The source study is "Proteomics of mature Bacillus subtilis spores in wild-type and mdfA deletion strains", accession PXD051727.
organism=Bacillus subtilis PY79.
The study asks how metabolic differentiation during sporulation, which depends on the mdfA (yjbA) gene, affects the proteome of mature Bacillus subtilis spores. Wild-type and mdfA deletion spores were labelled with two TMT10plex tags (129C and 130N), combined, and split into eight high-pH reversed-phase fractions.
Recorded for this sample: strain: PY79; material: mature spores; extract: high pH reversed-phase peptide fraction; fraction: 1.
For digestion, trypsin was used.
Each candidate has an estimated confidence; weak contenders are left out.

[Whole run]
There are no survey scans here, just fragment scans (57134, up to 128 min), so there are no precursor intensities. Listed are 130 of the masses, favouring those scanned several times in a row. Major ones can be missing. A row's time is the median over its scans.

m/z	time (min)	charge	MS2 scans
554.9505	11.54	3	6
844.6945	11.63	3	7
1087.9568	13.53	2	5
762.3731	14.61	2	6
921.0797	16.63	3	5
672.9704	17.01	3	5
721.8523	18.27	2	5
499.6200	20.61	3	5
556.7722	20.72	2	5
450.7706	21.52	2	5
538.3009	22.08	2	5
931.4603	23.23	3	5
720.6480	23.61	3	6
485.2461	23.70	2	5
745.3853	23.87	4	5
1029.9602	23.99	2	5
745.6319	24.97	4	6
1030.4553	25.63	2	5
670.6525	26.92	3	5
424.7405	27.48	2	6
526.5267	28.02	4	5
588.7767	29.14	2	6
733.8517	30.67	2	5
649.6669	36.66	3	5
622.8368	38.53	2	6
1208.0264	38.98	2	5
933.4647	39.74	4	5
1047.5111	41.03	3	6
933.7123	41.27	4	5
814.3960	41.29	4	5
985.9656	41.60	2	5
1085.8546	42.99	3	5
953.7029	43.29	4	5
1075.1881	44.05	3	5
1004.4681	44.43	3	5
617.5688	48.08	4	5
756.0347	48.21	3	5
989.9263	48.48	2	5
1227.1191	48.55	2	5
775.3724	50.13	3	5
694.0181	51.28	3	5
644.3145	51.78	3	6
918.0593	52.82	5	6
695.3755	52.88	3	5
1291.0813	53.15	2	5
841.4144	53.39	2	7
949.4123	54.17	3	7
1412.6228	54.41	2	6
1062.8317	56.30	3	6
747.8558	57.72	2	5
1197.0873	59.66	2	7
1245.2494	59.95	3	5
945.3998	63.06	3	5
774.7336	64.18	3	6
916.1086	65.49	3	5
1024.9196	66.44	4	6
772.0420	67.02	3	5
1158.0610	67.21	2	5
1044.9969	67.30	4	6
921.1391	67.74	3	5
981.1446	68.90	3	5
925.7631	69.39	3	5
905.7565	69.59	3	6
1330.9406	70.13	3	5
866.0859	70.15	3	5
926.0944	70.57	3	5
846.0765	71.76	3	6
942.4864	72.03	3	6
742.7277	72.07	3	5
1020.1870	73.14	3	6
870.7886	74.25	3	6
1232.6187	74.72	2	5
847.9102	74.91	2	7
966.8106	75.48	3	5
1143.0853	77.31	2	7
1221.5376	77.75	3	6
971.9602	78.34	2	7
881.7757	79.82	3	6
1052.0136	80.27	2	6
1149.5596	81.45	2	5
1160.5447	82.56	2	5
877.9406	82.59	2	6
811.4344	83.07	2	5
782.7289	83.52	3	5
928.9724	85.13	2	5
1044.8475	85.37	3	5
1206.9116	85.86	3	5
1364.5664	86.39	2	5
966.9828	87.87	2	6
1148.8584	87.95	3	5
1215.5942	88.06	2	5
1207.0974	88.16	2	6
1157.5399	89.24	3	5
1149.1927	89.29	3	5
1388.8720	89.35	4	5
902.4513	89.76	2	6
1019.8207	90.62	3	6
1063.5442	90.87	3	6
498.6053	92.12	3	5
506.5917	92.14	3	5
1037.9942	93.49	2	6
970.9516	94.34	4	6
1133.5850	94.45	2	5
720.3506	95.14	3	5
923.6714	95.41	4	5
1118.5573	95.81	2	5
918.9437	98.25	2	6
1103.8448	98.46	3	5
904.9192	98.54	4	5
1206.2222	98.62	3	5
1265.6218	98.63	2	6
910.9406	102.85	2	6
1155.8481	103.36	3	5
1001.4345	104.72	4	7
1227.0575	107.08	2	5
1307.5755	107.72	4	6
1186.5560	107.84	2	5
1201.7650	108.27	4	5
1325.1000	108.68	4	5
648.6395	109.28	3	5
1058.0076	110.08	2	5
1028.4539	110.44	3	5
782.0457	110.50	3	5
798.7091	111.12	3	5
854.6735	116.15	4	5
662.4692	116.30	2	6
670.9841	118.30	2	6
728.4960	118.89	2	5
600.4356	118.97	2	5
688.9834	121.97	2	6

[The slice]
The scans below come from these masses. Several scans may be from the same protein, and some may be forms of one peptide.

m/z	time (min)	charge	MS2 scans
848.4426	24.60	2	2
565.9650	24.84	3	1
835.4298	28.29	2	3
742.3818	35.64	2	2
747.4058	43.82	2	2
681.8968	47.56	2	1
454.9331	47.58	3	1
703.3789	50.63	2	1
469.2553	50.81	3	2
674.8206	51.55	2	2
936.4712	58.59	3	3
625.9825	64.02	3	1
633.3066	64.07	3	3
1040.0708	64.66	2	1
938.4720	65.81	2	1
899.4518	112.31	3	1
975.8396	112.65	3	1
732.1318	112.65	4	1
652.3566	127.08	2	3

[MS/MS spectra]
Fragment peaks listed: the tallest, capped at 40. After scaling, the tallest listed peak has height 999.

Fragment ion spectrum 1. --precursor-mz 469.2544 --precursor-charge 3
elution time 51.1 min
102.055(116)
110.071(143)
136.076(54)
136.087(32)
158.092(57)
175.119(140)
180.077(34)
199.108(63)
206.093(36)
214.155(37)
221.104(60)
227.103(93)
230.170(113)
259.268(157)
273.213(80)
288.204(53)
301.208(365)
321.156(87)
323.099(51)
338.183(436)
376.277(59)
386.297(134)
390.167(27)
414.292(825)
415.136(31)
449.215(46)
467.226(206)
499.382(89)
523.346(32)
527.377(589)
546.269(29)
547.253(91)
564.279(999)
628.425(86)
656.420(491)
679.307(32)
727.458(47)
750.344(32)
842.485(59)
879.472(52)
Candidate peptides:
  (tmt)-ALLEADPEYR [very strong, 99%]
Peak labels: {"y4": 564.279, "b2": 414.292, "b3": 527.377, "b4": 656.420, "y2": 338.183, "b1": 301.208, "y3": 467.226, "y1": 175.119, "a2": 386.297, "immonium E": 102.055, "tag ion": 230.170, "int(PE)": 227.103, "y4-NH3": 547.253, "a3": 499.382, "y2-NH3": 321.156, "a4": 628.425, "a1": 273.213, "int(PE-CO)": 199.108, "b6": 842.485, "y1-NH3": 158.092, "immonium Y": 136.076, "b5": 727.458, "y3-H2O": 449.215, "y6": 750.344, "y5": 679.307, "y4-H2O": 546.269, "int(PEY)": 390.167}

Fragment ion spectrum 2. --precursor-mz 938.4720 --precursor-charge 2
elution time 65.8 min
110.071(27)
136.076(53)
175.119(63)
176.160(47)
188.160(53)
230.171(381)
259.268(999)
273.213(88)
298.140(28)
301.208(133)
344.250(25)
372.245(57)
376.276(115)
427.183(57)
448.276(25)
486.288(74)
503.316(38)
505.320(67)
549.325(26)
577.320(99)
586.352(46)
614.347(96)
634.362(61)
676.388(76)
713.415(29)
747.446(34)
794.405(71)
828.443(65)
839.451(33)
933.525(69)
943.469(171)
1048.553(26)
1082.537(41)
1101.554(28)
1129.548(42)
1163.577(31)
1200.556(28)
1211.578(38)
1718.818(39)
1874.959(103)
Candidate peptides:
  (tmt)-AFEVYQDEVVYER [very strong, 99%]
Peak labels: {"tag ion": 230.171, "b1": 301.208, "b3": 577.320, "a1": 273.213, "b4": 676.388, "y6": 794.405, "y1": 175.119, "immonium Y": 136.076, "b7": 1082.537, "b8": 1211.578, "b5": 839.451, "y9": 1200.556, "a3": 549.325, "b2": 448.276}
Probably mixed in: (tmt)-AANQVDDWIEEK(tmt), 2+, precursor 938.49. Ions: b2 372.245, y1 376.276, b3 486.288, y2 505.320, b4 614.347, y3 634.362, b5 713.415, y4 747.446, b6 828.443, y5 933.525, b7 943.469, y6 1048.553, b8 1129.548, y7 1163.577

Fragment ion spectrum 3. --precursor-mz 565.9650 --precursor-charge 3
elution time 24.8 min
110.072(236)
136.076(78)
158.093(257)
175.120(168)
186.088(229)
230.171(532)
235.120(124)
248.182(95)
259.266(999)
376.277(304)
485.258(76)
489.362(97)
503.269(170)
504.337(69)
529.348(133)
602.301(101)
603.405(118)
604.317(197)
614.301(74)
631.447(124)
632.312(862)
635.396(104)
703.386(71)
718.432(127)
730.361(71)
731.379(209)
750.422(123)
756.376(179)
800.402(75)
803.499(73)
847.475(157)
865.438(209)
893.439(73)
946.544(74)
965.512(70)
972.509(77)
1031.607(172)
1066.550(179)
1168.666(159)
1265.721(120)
Candidate peptides:
  (tmt)-DGTEVSQDK(tmt)TSA [strong, 90%]
Peak labels: {"b4": 632.312, "tag ion": 230.171, "b5": 731.379, "a4": 604.317, "b3": 503.269, "y5": 750.422, "y4": 635.396, "b3-H2O": 485.258, "b6-H2O": 800.402, "b4-H2O": 614.301, "a5": 703.386, "y7": 965.512}

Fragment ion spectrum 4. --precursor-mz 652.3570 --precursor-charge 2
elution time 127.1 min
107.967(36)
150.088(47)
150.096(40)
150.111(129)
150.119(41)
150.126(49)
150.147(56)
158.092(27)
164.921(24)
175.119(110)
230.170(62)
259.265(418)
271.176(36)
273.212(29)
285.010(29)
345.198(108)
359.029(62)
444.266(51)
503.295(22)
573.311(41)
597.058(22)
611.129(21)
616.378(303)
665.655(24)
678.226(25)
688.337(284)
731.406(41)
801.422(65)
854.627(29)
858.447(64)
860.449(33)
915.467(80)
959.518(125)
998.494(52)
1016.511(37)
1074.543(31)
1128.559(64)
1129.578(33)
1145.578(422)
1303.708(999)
Candidate peptides:
  (tmt)-DVEDLGGTLR [very strong, 99%]
Peak labels: {"precursor": 1303.708, "y6": 616.378, "b4": 688.337, "y9": 959.518, "y1": 175.119, "b1": 345.198, "b7": 915.467, "b5": 801.422, "b6": 858.447, "tag ion": 230.170, "b8-H2O": 998.494, "b2": 444.266, "y7": 731.406, "b3": 573.311, "b8": 1016.511, "y2-NH3": 271.176, "y8": 860.449, "y1-NH3": 158.092, "y5": 503.295}

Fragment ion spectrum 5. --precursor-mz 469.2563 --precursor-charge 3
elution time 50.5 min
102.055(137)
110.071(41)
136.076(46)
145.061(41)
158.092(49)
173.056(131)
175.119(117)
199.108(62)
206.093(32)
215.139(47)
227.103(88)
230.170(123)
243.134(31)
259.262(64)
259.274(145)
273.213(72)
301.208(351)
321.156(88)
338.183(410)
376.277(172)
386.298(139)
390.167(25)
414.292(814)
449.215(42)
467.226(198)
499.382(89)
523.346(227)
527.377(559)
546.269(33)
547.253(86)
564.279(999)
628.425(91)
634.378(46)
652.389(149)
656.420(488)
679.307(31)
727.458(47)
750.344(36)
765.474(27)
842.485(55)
The same precursor as scan 1. The peaks in common include that scan's b5, b6, y1, y2, y3, y4, y5 and y6.
Candidate peptides:
  (tmt)-ALLEADPEYR [very strong, 99%]
Peak labels: {"y4": 564.279, "b2": 414.292, "b3": 527.377, "b4": 656.420, "y2": 338.183, "b1": 301.208, "y3": 467.226, "a2": 386.298, "immonium E": 102.055, "tag ion": 230.170, "y1": 175.119, "a4": 628.425, "a3": 499.382, "y2-NH3": 321.156, "int(PE)": 227.103, "y4-NH3": 547.253, "a1": 273.213, "int(PE-CO)": 199.108, "b6": 842.485, "y1-NH3": 158.092, "int(LE-CO)": 215.139, "b5": 727.458, "immonium Y": 136.076, "y3-H2O": 449.215, "y6": 750.344, "y4-H2O": 546.269, "int(LE)": 243.134, "y5": 679.307, "int(PEY)": 390.167}

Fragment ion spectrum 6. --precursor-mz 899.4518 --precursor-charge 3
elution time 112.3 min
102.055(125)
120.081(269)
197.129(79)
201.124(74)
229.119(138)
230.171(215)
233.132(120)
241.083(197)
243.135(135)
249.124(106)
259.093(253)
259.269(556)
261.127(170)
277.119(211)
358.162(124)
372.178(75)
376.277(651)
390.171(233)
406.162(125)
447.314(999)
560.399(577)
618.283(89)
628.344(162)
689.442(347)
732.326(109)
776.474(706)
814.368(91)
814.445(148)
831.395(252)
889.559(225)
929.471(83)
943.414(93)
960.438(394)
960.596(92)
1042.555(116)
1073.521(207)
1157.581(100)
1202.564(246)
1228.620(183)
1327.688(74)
Candidate peptides:
  M(ox)LELDNVELEFEEEALSEIAK(tmt) [very strong, 99%]
Peak labels: {"y2": 447.314, "y5": 776.474, "y1": 376.277, "y3": 560.399, "b8": 960.438, "y4": 689.442, "immonium F": 120.081, "int(EE)": 259.093, "b7": 831.395, "b10": 1202.564, "b3": 390.171, "y6": 889.559, "tag ion": 230.171, "int(EF)": 277.119, "b9": 1073.521, "int(EE-H2O)": 241.083, "b2": 261.127, "int(LD)": 229.119, "int(LE)": 243.135, "int(EFE)": 406.162, "immonium E": 102.055, "int(ELD)": 358.162, "a2": 233.132, "b6": 732.326, "int(EF-CO)": 249.124, "b8-NH3": 943.414, "y7": 960.596, "b7-NH3": 814.368, "b5": 618.283, "b2-CH4SO": 197.129, "int(ELE)": 372.178, "int(LS)": 201.124}

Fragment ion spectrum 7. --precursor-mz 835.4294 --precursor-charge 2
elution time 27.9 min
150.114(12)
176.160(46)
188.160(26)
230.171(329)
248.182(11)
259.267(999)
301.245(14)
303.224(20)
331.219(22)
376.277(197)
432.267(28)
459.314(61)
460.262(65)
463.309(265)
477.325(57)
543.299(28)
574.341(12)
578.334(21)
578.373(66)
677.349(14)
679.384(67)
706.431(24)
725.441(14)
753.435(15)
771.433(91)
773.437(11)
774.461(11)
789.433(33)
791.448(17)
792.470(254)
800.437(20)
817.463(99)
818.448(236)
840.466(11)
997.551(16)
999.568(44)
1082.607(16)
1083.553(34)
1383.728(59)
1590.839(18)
Candidate peptides:
  (tmt)-TEM(ox)PISQDM(ox)K(tmt) [strong, 90%]
Peak labels: {"tag ion": 230.171, "y1": 376.277, "b2": 460.262, "y2-CH4SO": 459.314, "y7-CH4SO": 999.568, "b8-CH4SO": 1083.553, "y5-CH4SO": 789.433, "b3-CH4SO": 543.299, "a2": 432.267, "b1": 331.219, "a1": 303.224, "b5-CH4SO": 753.435, "y3-CH4SO": 574.341, "b6-CH4SO": 840.466}

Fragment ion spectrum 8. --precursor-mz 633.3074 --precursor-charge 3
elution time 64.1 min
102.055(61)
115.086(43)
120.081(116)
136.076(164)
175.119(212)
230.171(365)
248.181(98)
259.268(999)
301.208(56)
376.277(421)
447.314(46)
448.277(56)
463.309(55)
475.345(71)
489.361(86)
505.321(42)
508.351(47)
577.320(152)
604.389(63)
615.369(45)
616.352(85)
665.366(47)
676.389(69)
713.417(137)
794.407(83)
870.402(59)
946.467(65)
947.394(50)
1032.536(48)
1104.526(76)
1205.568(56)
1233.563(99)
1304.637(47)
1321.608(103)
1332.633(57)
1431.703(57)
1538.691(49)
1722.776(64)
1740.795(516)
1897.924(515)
Compared with scan 2, the neutral mass is about 21.97 Da heavier. Shared peaks include scan 2's b1, b2, b3, b4, y1 and y6. Shifted by that mass: that scan's b7 to 1104.526, b8 to 1233.563.
Candidate peptides:
  (tmt)-AFEVYQDEVVYER, carrying a sodium ion in place of a proton (+21.982 Da) at an undetermined site [strong, 90%]
Peak labels: {"precursor": 1897.924, "tag ion": 230.171, "y1": 175.119, "immonium Y": 136.076, "b3": 577.320, "immonium F": 120.081, "y10": 1321.608, "b8": 1233.563, "y6": 794.407, "b7": 1104.526, "b4": 676.389, "immonium E": 102.055, "b9": 1332.633, "b10": 1431.703, "b1": 301.208, "b2": 448.277, "a8": 1205.568, "a9": 1304.637, "y5": 665.366}

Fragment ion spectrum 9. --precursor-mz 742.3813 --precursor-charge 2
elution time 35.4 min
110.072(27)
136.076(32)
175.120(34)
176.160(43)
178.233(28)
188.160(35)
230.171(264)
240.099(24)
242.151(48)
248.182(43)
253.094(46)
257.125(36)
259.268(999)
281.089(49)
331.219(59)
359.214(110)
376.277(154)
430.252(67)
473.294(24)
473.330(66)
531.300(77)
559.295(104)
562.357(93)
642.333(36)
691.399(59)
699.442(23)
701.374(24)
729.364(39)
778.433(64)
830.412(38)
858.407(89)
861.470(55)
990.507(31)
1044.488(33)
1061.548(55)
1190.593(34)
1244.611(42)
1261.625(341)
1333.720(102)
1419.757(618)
Candidate peptides:
  (tmt)-EAEM(ox)SEWK(tmt) [very strong, 99%]
Peak labels: {"tag ion": 230.171, "y1": 376.277, "b1": 359.214, "b3": 559.295, "y2": 562.357, "b6-CH4SO": 858.407, "a3": 531.300, "b2": 430.252, "y4": 778.433, "y3": 691.399, "a1": 331.219, "y7-CH4SO": 1061.548, "y5-CH4SO": 861.470, "b5-CH4SO": 729.364, "b4-CH4SO": 642.333, "b7-CH4SO": 1044.488, "y6-CH4SO": 990.507}

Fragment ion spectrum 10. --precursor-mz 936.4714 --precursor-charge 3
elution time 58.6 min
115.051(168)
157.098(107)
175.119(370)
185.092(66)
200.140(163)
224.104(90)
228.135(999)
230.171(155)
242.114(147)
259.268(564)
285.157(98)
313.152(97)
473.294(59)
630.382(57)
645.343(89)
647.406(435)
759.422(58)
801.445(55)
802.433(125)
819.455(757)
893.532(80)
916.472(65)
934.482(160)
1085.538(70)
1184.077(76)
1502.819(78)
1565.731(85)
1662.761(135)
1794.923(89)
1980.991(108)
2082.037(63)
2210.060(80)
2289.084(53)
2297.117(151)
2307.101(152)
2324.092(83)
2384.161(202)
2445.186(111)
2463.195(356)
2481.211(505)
Candidate peptides: not identified

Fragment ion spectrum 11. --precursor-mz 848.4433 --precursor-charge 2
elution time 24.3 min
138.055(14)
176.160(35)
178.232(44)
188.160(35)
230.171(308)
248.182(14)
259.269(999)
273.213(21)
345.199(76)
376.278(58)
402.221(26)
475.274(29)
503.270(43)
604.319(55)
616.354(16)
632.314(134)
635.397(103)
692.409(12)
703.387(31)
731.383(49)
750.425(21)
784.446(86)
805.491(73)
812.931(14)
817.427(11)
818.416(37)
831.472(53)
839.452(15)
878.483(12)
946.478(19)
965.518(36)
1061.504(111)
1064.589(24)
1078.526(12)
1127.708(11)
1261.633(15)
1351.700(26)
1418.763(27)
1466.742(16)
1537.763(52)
The same neutral mass as scan 3, in a different charge state and at about the same time. The peaks in common include scan 3's b3, b4, b5, y4, y5 and y7.
Candidate peptides:
  (tmt)-DGTEVSQDK(tmt)TSA [very strong, 99%]
Peak labels: {"tag ion": 230.171, "b4": 632.314, "b8": 1061.504, "y4": 635.397, "b1": 345.199, "a4": 604.319, "b5": 731.383, "b3": 503.270, "b6": 818.416, "y7": 965.518, "a5": 703.387, "a3": 475.274, "b9": 1418.763, "b2": 402.221, "y11": 1351.700, "y8": 1064.589, "y5": 750.425, "b7": 946.478, "precursor-H2O^2": 839.452, "y6": 878.483}

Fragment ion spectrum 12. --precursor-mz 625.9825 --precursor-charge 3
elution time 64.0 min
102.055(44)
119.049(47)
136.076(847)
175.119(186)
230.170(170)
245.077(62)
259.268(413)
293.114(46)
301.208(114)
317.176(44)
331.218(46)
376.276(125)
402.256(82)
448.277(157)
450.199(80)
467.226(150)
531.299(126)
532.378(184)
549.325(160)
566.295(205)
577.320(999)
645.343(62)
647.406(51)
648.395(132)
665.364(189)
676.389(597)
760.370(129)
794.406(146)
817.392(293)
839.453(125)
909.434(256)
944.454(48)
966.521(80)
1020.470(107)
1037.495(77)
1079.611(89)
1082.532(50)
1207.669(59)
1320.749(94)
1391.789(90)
The same neutral mass as scan 2, at another charge, but 2 min earlier. Recurring here: that scan's b1, b2, b3, b4, b5, b7, y1 and y6.
Candidate peptides:
  (tmt)-AFEVYQDEVVYER [very strong, 99%]
Peak labels: {"b3": 577.320, "immonium Y": 136.076, "b4": 676.389, "y7": 909.434, "y4": 566.295, "y5": 665.364, "y1": 175.119, "tag ion": 230.170, "a3": 549.325, "b2": 448.277, "y3": 467.226, "y6": 794.406, "a4": 648.395, "b5": 839.453, "b1": 301.208, "y8-NH3": 1020.470, "y3-NH3": 450.199, "y8": 1037.495, "int(DE)": 245.077, "b7": 1082.532, "int(YE)": 293.114, "immonium E": 102.055}

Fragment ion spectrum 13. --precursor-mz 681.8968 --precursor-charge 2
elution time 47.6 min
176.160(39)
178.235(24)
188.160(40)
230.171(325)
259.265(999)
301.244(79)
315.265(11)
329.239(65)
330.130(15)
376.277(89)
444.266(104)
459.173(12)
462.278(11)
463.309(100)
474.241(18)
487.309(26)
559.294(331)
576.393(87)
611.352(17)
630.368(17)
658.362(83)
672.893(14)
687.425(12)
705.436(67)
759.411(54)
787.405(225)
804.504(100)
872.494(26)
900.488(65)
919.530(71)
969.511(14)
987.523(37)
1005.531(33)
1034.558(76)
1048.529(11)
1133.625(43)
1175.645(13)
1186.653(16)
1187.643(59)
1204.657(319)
Candidate peptides:
  (tmt)-VDDVELSK(tmt) [very strong, 99%]
Peak labels: {"b3": 559.294, "tag ion": 230.171, "b5": 787.405, "b2": 444.266, "y2": 463.309, "y5": 804.504, "y1": 376.277, "y3": 576.393, "b4": 658.362, "a1": 301.244, "y7": 1034.558, "y6": 919.530, "y4": 705.436, "b6": 900.488, "b1": 329.239, "a5": 759.411, "b7": 987.523, "a6": 872.494, "a4": 630.368, "int(DDV)": 330.130, "b7-H2O": 969.511, "precursor-H2O^2": 672.893, "int(DDVE)": 459.173, "y4-H2O": 687.425}

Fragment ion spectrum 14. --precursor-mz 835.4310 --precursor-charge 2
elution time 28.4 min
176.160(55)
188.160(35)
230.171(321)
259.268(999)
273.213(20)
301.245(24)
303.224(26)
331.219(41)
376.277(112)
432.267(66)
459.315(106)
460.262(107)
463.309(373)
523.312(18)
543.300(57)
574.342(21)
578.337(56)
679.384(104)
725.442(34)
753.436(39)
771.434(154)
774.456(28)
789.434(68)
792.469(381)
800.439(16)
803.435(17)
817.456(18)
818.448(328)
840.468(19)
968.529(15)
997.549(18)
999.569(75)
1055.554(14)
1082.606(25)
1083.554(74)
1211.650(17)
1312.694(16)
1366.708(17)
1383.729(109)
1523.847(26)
Same precursor as scan 7. The peaks in common include that scan's b1, b2 and y1.
Candidate peptides:
  (tmt)-TEM(ox)PISQDM(ox)K(tmt) [strong, 90%]
Peak labels: {"tag ion": 230.171, "y1": 376.277, "b2": 460.262, "y2-CH4SO": 459.315, "y7-CH4SO": 999.569, "b8-CH4SO": 1083.554, "y5-CH4SO": 789.434, "a2": 432.267, "b3-CH4SO": 543.300, "b1": 331.219, "b5-CH4SO": 753.436, "a1": 303.224, "y3-CH4SO": 574.342, "b6-CH4SO": 840.468, "y2": 523.312, "precursor-CH4SO^2": 803.435, "b7-CH4SO": 968.529}

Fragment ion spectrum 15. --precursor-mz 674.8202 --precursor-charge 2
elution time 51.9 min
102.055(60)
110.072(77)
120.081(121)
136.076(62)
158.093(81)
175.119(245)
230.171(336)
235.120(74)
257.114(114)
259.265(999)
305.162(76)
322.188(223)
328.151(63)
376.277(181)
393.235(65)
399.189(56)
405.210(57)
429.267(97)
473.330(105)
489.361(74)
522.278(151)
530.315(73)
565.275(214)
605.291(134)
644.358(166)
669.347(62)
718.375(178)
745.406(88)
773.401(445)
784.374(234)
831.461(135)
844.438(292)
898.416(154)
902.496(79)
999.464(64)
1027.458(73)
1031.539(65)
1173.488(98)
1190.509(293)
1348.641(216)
Candidate peptides:
  (tmt)-YEFN(deam)NEFR [very strong, 99%]
Peak labels: {"tag ion": 230.171, "y1": 175.119, "b4": 784.374, "y2": 322.188, "precursor": 1348.641, "y4": 565.275, "b5": 898.416, "b2": 522.278, "immonium F": 120.081, "y1-NH3": 158.093, "y2-NH3": 305.162, "b6": 1027.458, "b1": 393.235, "a6": 999.464, "b3": 669.347, "immonium Y": 136.076, "immonium E": 102.055}

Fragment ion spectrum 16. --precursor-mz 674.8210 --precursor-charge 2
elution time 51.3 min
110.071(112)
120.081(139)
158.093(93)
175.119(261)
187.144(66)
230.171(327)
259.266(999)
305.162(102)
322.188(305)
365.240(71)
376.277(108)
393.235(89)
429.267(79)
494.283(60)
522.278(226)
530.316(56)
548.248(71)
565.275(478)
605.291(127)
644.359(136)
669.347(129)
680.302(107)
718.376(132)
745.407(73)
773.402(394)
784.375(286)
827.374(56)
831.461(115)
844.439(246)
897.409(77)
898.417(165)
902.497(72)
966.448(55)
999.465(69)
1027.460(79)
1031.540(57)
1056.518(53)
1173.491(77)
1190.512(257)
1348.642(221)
The same precursor as scan 15. Recurring here: that scan's b2, b3, b4, b5, b6, y1, y2 and y4.
Candidate peptides:
  (tmt)-YEFN(deam)NEFR [very strong, 99%]
Peak labels: {"y4": 565.275, "tag ion": 230.171, "y2": 322.188, "b4": 784.375, "y1": 175.119, "b2": 522.278, "precursor": 1348.642, "b5": 898.417, "immonium F": 120.081, "b3": 669.347, "y5": 680.302, "y2-NH3": 305.162, "y1-NH3": 158.093, "b1": 393.235, "b6": 1027.460, "a1": 365.240, "y4-NH3": 548.248, "a6": 999.465, "a2": 494.283, "y6": 827.374}

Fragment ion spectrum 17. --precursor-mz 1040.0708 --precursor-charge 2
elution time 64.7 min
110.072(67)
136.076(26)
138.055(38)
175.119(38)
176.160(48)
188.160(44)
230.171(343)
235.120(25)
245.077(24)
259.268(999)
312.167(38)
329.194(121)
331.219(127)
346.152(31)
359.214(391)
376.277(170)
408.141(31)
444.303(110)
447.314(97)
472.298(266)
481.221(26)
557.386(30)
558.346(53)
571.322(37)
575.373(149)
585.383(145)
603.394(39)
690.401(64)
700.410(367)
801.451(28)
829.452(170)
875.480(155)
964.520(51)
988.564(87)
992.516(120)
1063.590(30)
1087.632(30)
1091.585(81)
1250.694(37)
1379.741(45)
Candidate peptides:
  (tmt)-EILN(deam)EYVIGQDQAK(tmt) [very strong, 99%]
Peak labels: {"b1": 359.214, "b4": 700.410, "tag ion": 230.171, "b2": 472.298, "b5": 829.452, "y1": 376.277, "y6": 875.480, "y3": 575.373, "b3": 585.383, "a1": 331.219, "b6": 992.516, "a2": 444.303, "y2": 447.314, "y7": 988.564, "b7": 1091.585, "y4": 690.401, "y3-NH3": 558.346, "a6": 964.520, "y10": 1379.741, "y9": 1250.694, "int(N(deam)EY)": 408.141, "y8": 1087.632, "a7": 1063.590, "a3": 557.386, "immonium Y": 136.076, "int(N(deam)E)": 245.077}

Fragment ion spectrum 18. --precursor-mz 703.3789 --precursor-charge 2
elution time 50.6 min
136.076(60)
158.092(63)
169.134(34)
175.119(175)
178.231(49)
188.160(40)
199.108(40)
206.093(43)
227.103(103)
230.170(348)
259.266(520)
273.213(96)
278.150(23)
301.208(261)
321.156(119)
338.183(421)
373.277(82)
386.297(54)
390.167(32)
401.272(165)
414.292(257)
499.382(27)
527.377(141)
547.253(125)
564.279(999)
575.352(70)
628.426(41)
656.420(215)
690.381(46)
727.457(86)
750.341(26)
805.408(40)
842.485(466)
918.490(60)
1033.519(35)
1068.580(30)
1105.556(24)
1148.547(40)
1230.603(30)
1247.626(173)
Same neutral mass as scan 1, in a different charge state and at about the same time. Shared peaks include scan 1's b3, b4, b5, b6, y1, y2, y4 and y6.
Candidate peptides:
  (tmt)-ALLEADPEYR [very strong, 99%]
Peak labels: {"y4": 564.279, "b6": 842.485, "y2": 338.183, "tag ion": 230.170, "b1": 301.208, "b2": 414.292, "b4": 656.420, "y1": 175.119, "b3": 527.377, "y4-NH3": 547.253, "y2-NH3": 321.156, "int(PE)": 227.103, "a1": 273.213, "b5": 727.457, "y1-NH3": 158.092, "immonium Y": 136.076, "a2": 386.297, "a4": 628.426, "int(PE-CO)": 199.108, "int(PEY)": 390.167, "b8": 1068.580, "a3": 499.382, "y6": 750.341, "y9": 1105.556}

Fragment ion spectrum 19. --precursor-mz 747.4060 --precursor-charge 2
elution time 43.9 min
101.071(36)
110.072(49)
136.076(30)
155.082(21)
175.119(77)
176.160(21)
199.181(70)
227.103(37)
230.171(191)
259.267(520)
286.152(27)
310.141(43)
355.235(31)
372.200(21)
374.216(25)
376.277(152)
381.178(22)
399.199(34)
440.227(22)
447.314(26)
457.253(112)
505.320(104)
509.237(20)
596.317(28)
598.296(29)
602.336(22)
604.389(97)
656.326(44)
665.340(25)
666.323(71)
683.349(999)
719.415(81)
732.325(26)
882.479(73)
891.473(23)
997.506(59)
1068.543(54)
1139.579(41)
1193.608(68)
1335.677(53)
Candidate peptides:
  LIQAADYDVEK(tmt) [very strong, 99%]
Peak labels: {"tag ion": 230.171, "y1": 376.277, "y2": 505.320, "y3": 604.389, "y4": 719.415, "y5": 882.479, "a2": 199.181, "y6": 997.506, "y7": 1068.543, "y8": 1139.579, "immonium Q": 101.071, "b3": 355.235, "immonium Y": 136.076}

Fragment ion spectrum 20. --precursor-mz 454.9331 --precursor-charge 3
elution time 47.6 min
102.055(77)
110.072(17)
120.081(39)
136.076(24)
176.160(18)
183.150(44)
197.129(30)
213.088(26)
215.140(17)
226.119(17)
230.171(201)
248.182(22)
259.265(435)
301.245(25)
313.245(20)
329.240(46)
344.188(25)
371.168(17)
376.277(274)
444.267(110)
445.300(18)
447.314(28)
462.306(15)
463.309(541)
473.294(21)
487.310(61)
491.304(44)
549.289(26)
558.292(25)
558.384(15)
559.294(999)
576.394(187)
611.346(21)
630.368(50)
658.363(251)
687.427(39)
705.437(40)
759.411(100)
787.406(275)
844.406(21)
Same neutral mass as scan 13, at another charge and at about the same time. The peaks in common include scan 13's b2, b3, b4, b5, y1, y2, y3 and y4.
Candidate peptides:
  (tmt)-VDDVELSK(tmt) [very strong, 99%]
Peak labels: {"b3": 559.294, "y2": 463.309, "b5": 787.406, "y1": 376.277, "b4": 658.363, "tag ion": 230.171, "y3": 576.394, "b2": 444.267, "a5": 759.411, "immonium E": 102.055, "a4": 630.368, "b1": 329.240, "y4": 705.437, "y4-H2O": 687.427, "a1": 301.245, "y2-H2O": 445.300, "y3-H2O": 558.384}

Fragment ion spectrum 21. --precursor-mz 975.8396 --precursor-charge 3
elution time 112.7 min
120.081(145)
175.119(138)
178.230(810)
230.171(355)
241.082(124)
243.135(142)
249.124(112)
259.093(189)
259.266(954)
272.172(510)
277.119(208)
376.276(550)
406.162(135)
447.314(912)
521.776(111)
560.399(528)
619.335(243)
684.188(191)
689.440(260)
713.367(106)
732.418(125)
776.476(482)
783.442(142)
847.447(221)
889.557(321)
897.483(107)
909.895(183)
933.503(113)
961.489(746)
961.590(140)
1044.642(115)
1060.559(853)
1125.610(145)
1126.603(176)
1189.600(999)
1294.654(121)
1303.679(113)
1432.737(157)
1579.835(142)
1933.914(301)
Against scan 6, the neutral mass is about 229.16 Da heavier. The peaks in common include that scan's y1, y2, y3, y4, y5 and y6. Shifted by that mass: that scan's b3 to 619.335, b5 to 847.447, b6 to 961.489, b7 to 1060.559, b8 to 1189.600.
Candidate peptides:
  (tmt)-M(ox)LELDNVELEFEEEALSEIAK(tmt) [very strong, 99%]
Peak labels: {"b8": 1189.600, "y2": 447.314, "b7": 1060.559, "b6": 961.489, "y1": 376.276, "y3": 560.399, "y5": 776.476, "tag ion": 230.171, "y6": 889.557, "y4": 689.440, "b3": 619.335, "b5": 847.447, "int(EF)": 277.119, "int(EE)": 259.093, "b8-CH4SO": 1125.610, "immonium F": 120.081, "b5-CH4SO": 783.442, "int(LE)": 243.135, "int(EFE)": 406.162, "b4": 732.418, "int(EE-H2O)": 241.082, "int(EF-CO)": 249.124}

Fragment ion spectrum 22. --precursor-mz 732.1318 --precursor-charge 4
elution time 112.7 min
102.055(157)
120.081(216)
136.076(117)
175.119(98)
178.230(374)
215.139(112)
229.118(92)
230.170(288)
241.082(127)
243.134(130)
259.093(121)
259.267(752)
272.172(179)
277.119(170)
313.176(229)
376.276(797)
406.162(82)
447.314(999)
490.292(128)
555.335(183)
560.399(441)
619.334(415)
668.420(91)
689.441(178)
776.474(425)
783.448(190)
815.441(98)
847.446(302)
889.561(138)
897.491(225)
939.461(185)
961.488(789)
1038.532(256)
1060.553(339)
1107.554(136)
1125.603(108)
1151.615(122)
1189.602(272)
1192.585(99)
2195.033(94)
The same neutral mass as scan 21, at another charge and at about the same time. Recurring here: that scan's b7, b8, y1, y2, y3, y4, y5 and y6.
Candidate peptides:
  (tmt)-M(ox)LELDNVELEFEEEALSEIAK(tmt) [very strong, 99%]
Peak labels: {"y2": 447.314, "y1": 376.276, "b6": 961.488, "y3": 560.399, "y5": 776.474, "b3": 619.334, "b7": 1060.553, "b5": 847.446, "tag ion": 230.170, "b8": 1189.602, "b6-CH4SO": 897.491, "immonium F": 120.081, "b5-CH4SO": 783.448, "b3-CH4SO": 555.335, "y4": 689.441, "int(EF)": 277.119, "immonium E": 102.055, "y6": 889.561, "int(LE)": 243.134, "b2": 490.292, "int(EE-H2O)": 241.082, "int(EE)": 259.093, "int(LE-CO)": 215.139, "b8-CH4SO": 1125.603, "int(LD)": 229.118, "b4-CH4SO": 668.420, "int(EFE)": 406.162}

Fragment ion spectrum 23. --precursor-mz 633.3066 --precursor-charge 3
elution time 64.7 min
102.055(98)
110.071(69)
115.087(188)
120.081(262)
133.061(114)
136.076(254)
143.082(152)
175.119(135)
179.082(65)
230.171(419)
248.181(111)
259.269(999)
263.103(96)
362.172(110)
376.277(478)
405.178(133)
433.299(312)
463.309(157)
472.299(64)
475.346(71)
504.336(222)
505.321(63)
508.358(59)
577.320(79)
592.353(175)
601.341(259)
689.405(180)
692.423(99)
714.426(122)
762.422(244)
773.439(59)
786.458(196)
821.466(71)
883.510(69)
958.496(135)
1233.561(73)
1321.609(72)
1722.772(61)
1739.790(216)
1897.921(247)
Candidate peptides: unknown

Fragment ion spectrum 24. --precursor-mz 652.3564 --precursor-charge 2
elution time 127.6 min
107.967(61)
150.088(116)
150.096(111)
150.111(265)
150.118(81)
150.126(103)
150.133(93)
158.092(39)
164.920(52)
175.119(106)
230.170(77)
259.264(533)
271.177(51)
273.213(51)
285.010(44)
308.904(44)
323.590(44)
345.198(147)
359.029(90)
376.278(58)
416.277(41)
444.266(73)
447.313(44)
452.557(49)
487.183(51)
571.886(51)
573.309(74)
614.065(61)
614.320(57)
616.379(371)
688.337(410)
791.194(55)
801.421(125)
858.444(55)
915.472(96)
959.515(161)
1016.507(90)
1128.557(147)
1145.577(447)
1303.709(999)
The same precursor as scan 4. The peaks in common include that scan's b4, b5, b6, b7, b8, y1, y6 and y9.
Candidate peptides:
  (tmt)-DVEDLGGTLR [very strong, 99%]
Peak labels: {"precursor": 1303.709, "b4": 688.337, "y6": 616.379, "y9": 959.515, "b1": 345.198, "b5": 801.421, "y1": 175.119, "b7": 915.472, "b8": 1016.507, "tag ion": 230.170, "b3": 573.309, "b2": 444.266, "b6": 858.444, "y2-NH3": 271.177, "a2": 416.277, "y1-NH3": 158.092}

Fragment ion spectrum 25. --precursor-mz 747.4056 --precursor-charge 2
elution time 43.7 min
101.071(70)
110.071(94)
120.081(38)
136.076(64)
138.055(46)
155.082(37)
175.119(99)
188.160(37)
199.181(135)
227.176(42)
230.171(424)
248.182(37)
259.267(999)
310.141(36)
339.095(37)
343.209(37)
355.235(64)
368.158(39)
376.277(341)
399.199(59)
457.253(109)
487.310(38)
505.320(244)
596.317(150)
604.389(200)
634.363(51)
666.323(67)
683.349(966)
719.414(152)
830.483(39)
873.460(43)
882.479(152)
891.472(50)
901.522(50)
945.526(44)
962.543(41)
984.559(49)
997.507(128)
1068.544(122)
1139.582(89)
The same precursor as scan 19 and at about the same time. Recurring here: scan 19's y1, y2, y3, y4, y5, y6, y7 and y8.
Candidate peptides:
  LIQAADYDVEK(tmt) [very strong, 99%]
Peak labels: {"tag ion": 230.171, "y1": 376.277, "y2": 505.320, "y3": 604.389, "y5": 882.479, "y4": 719.414, "a2": 199.181, "y6": 997.507, "y7": 1068.544, "y8": 1139.582, "immonium Q": 101.071, "immonium Y": 136.076, "b3": 355.235, "b2": 227.176, "y2-H2O": 487.310}

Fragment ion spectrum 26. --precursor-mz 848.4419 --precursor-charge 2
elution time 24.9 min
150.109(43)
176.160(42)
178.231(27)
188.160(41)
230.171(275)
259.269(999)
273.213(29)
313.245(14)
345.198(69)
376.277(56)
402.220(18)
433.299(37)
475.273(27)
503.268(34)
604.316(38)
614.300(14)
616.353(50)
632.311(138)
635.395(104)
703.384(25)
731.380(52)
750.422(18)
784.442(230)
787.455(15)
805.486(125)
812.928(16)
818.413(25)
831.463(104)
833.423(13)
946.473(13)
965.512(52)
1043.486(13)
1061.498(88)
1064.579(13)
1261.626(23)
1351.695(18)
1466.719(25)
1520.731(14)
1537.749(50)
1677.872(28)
The same precursor as scan 11. Shared peaks include scan 11's b6, b7, b8, y4, y5, y7, y8 and y11.
Candidate peptides:
  (tmt)-DGTEVSQDK(tmt)TSA [very strong, 99%]
Peak labels: {"tag ion": 230.171, "b4": 632.311, "y4": 635.395, "b8": 1061.498, "b1": 345.198, "b5": 731.380, "y7": 965.512, "a4": 604.316, "b3": 503.268, "a3": 475.273, "a5": 703.384, "b6": 818.413, "b2": 402.220, "y11": 1351.695, "y5": 750.422, "b4-H2O": 614.300, "b7": 946.473, "y8": 1064.579, "b8-H2O": 1043.486}

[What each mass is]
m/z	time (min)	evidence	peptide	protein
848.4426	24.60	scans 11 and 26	(tmt)-DGTEVSQDK(tmt)TSA	clpX
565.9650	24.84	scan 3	(tmt)-DGTEVSQDK(tmt)TSA	clpX
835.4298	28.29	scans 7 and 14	(tmt)-TEM(ox)PISQDM(ox)K(tmt)	pyrG
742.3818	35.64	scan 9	(tmt)-EAEM(ox)SEWK(tmt)	pyrG
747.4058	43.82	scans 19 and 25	LIQAADYDVEK(tmt)	clpX
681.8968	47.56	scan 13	(tmt)-VDDVELSK(tmt)	clpX
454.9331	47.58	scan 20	(tmt)-VDDVELSK(tmt)	clpX
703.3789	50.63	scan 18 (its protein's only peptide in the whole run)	(tmt)-ALLEADPEYR	rpsI (rests on one peptide)
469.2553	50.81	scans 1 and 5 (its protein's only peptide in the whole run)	(tmt)-ALLEADPEYR	rpsI (rests on one peptide)
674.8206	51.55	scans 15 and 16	(tmt)-YEFN(deam)NEFR	pyrG
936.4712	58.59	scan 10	unknown	-
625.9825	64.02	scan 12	(tmt)-AFEVYQDEVVYER	pyrG
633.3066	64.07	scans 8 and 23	(tmt)-AFEVYQDEVVYER plus a sodium ion in place of a proton (+21.982 Da), site not determined	pyrG
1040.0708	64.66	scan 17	(tmt)-EILN(deam)EYVIGQDQAK(tmt)	clpX
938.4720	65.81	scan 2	(tmt)-AFEVYQDEVVYER	pyrG
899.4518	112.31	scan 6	M(ox)LELDNVELEFEEEALSEIAK(tmt)	clpX
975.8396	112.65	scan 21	(tmt)-M(ox)LELDNVELEFEEEALSEIAK(tmt)	clpX
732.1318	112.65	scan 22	(tmt)-M(ox)LELDNVELEFEEEALSEIAK(tmt)	clpX
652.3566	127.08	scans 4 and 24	(tmt)-DVEDLGGTLR	pyrG

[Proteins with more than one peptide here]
- Scans 2, 4, 7, 8, 9, 12, 14, 15, 16 and 24: 5 peptides of CTP synthase (pyrG, P13242). These scans cover residues 213-222, 271-278, 423-432, 446-458 and 463-470 of its 535 residues.
- Scans 3, 6, 11, 13, 17, 19, 20, 21, 22, 25 and 26: 5 peptides of ATP-dependent Clp protease ATP-binding subunit ClpX (clpX, P50866). These scans cover residues 69-82, 102-109, 162-172, 334-354 and 409-420 of its 420 residues.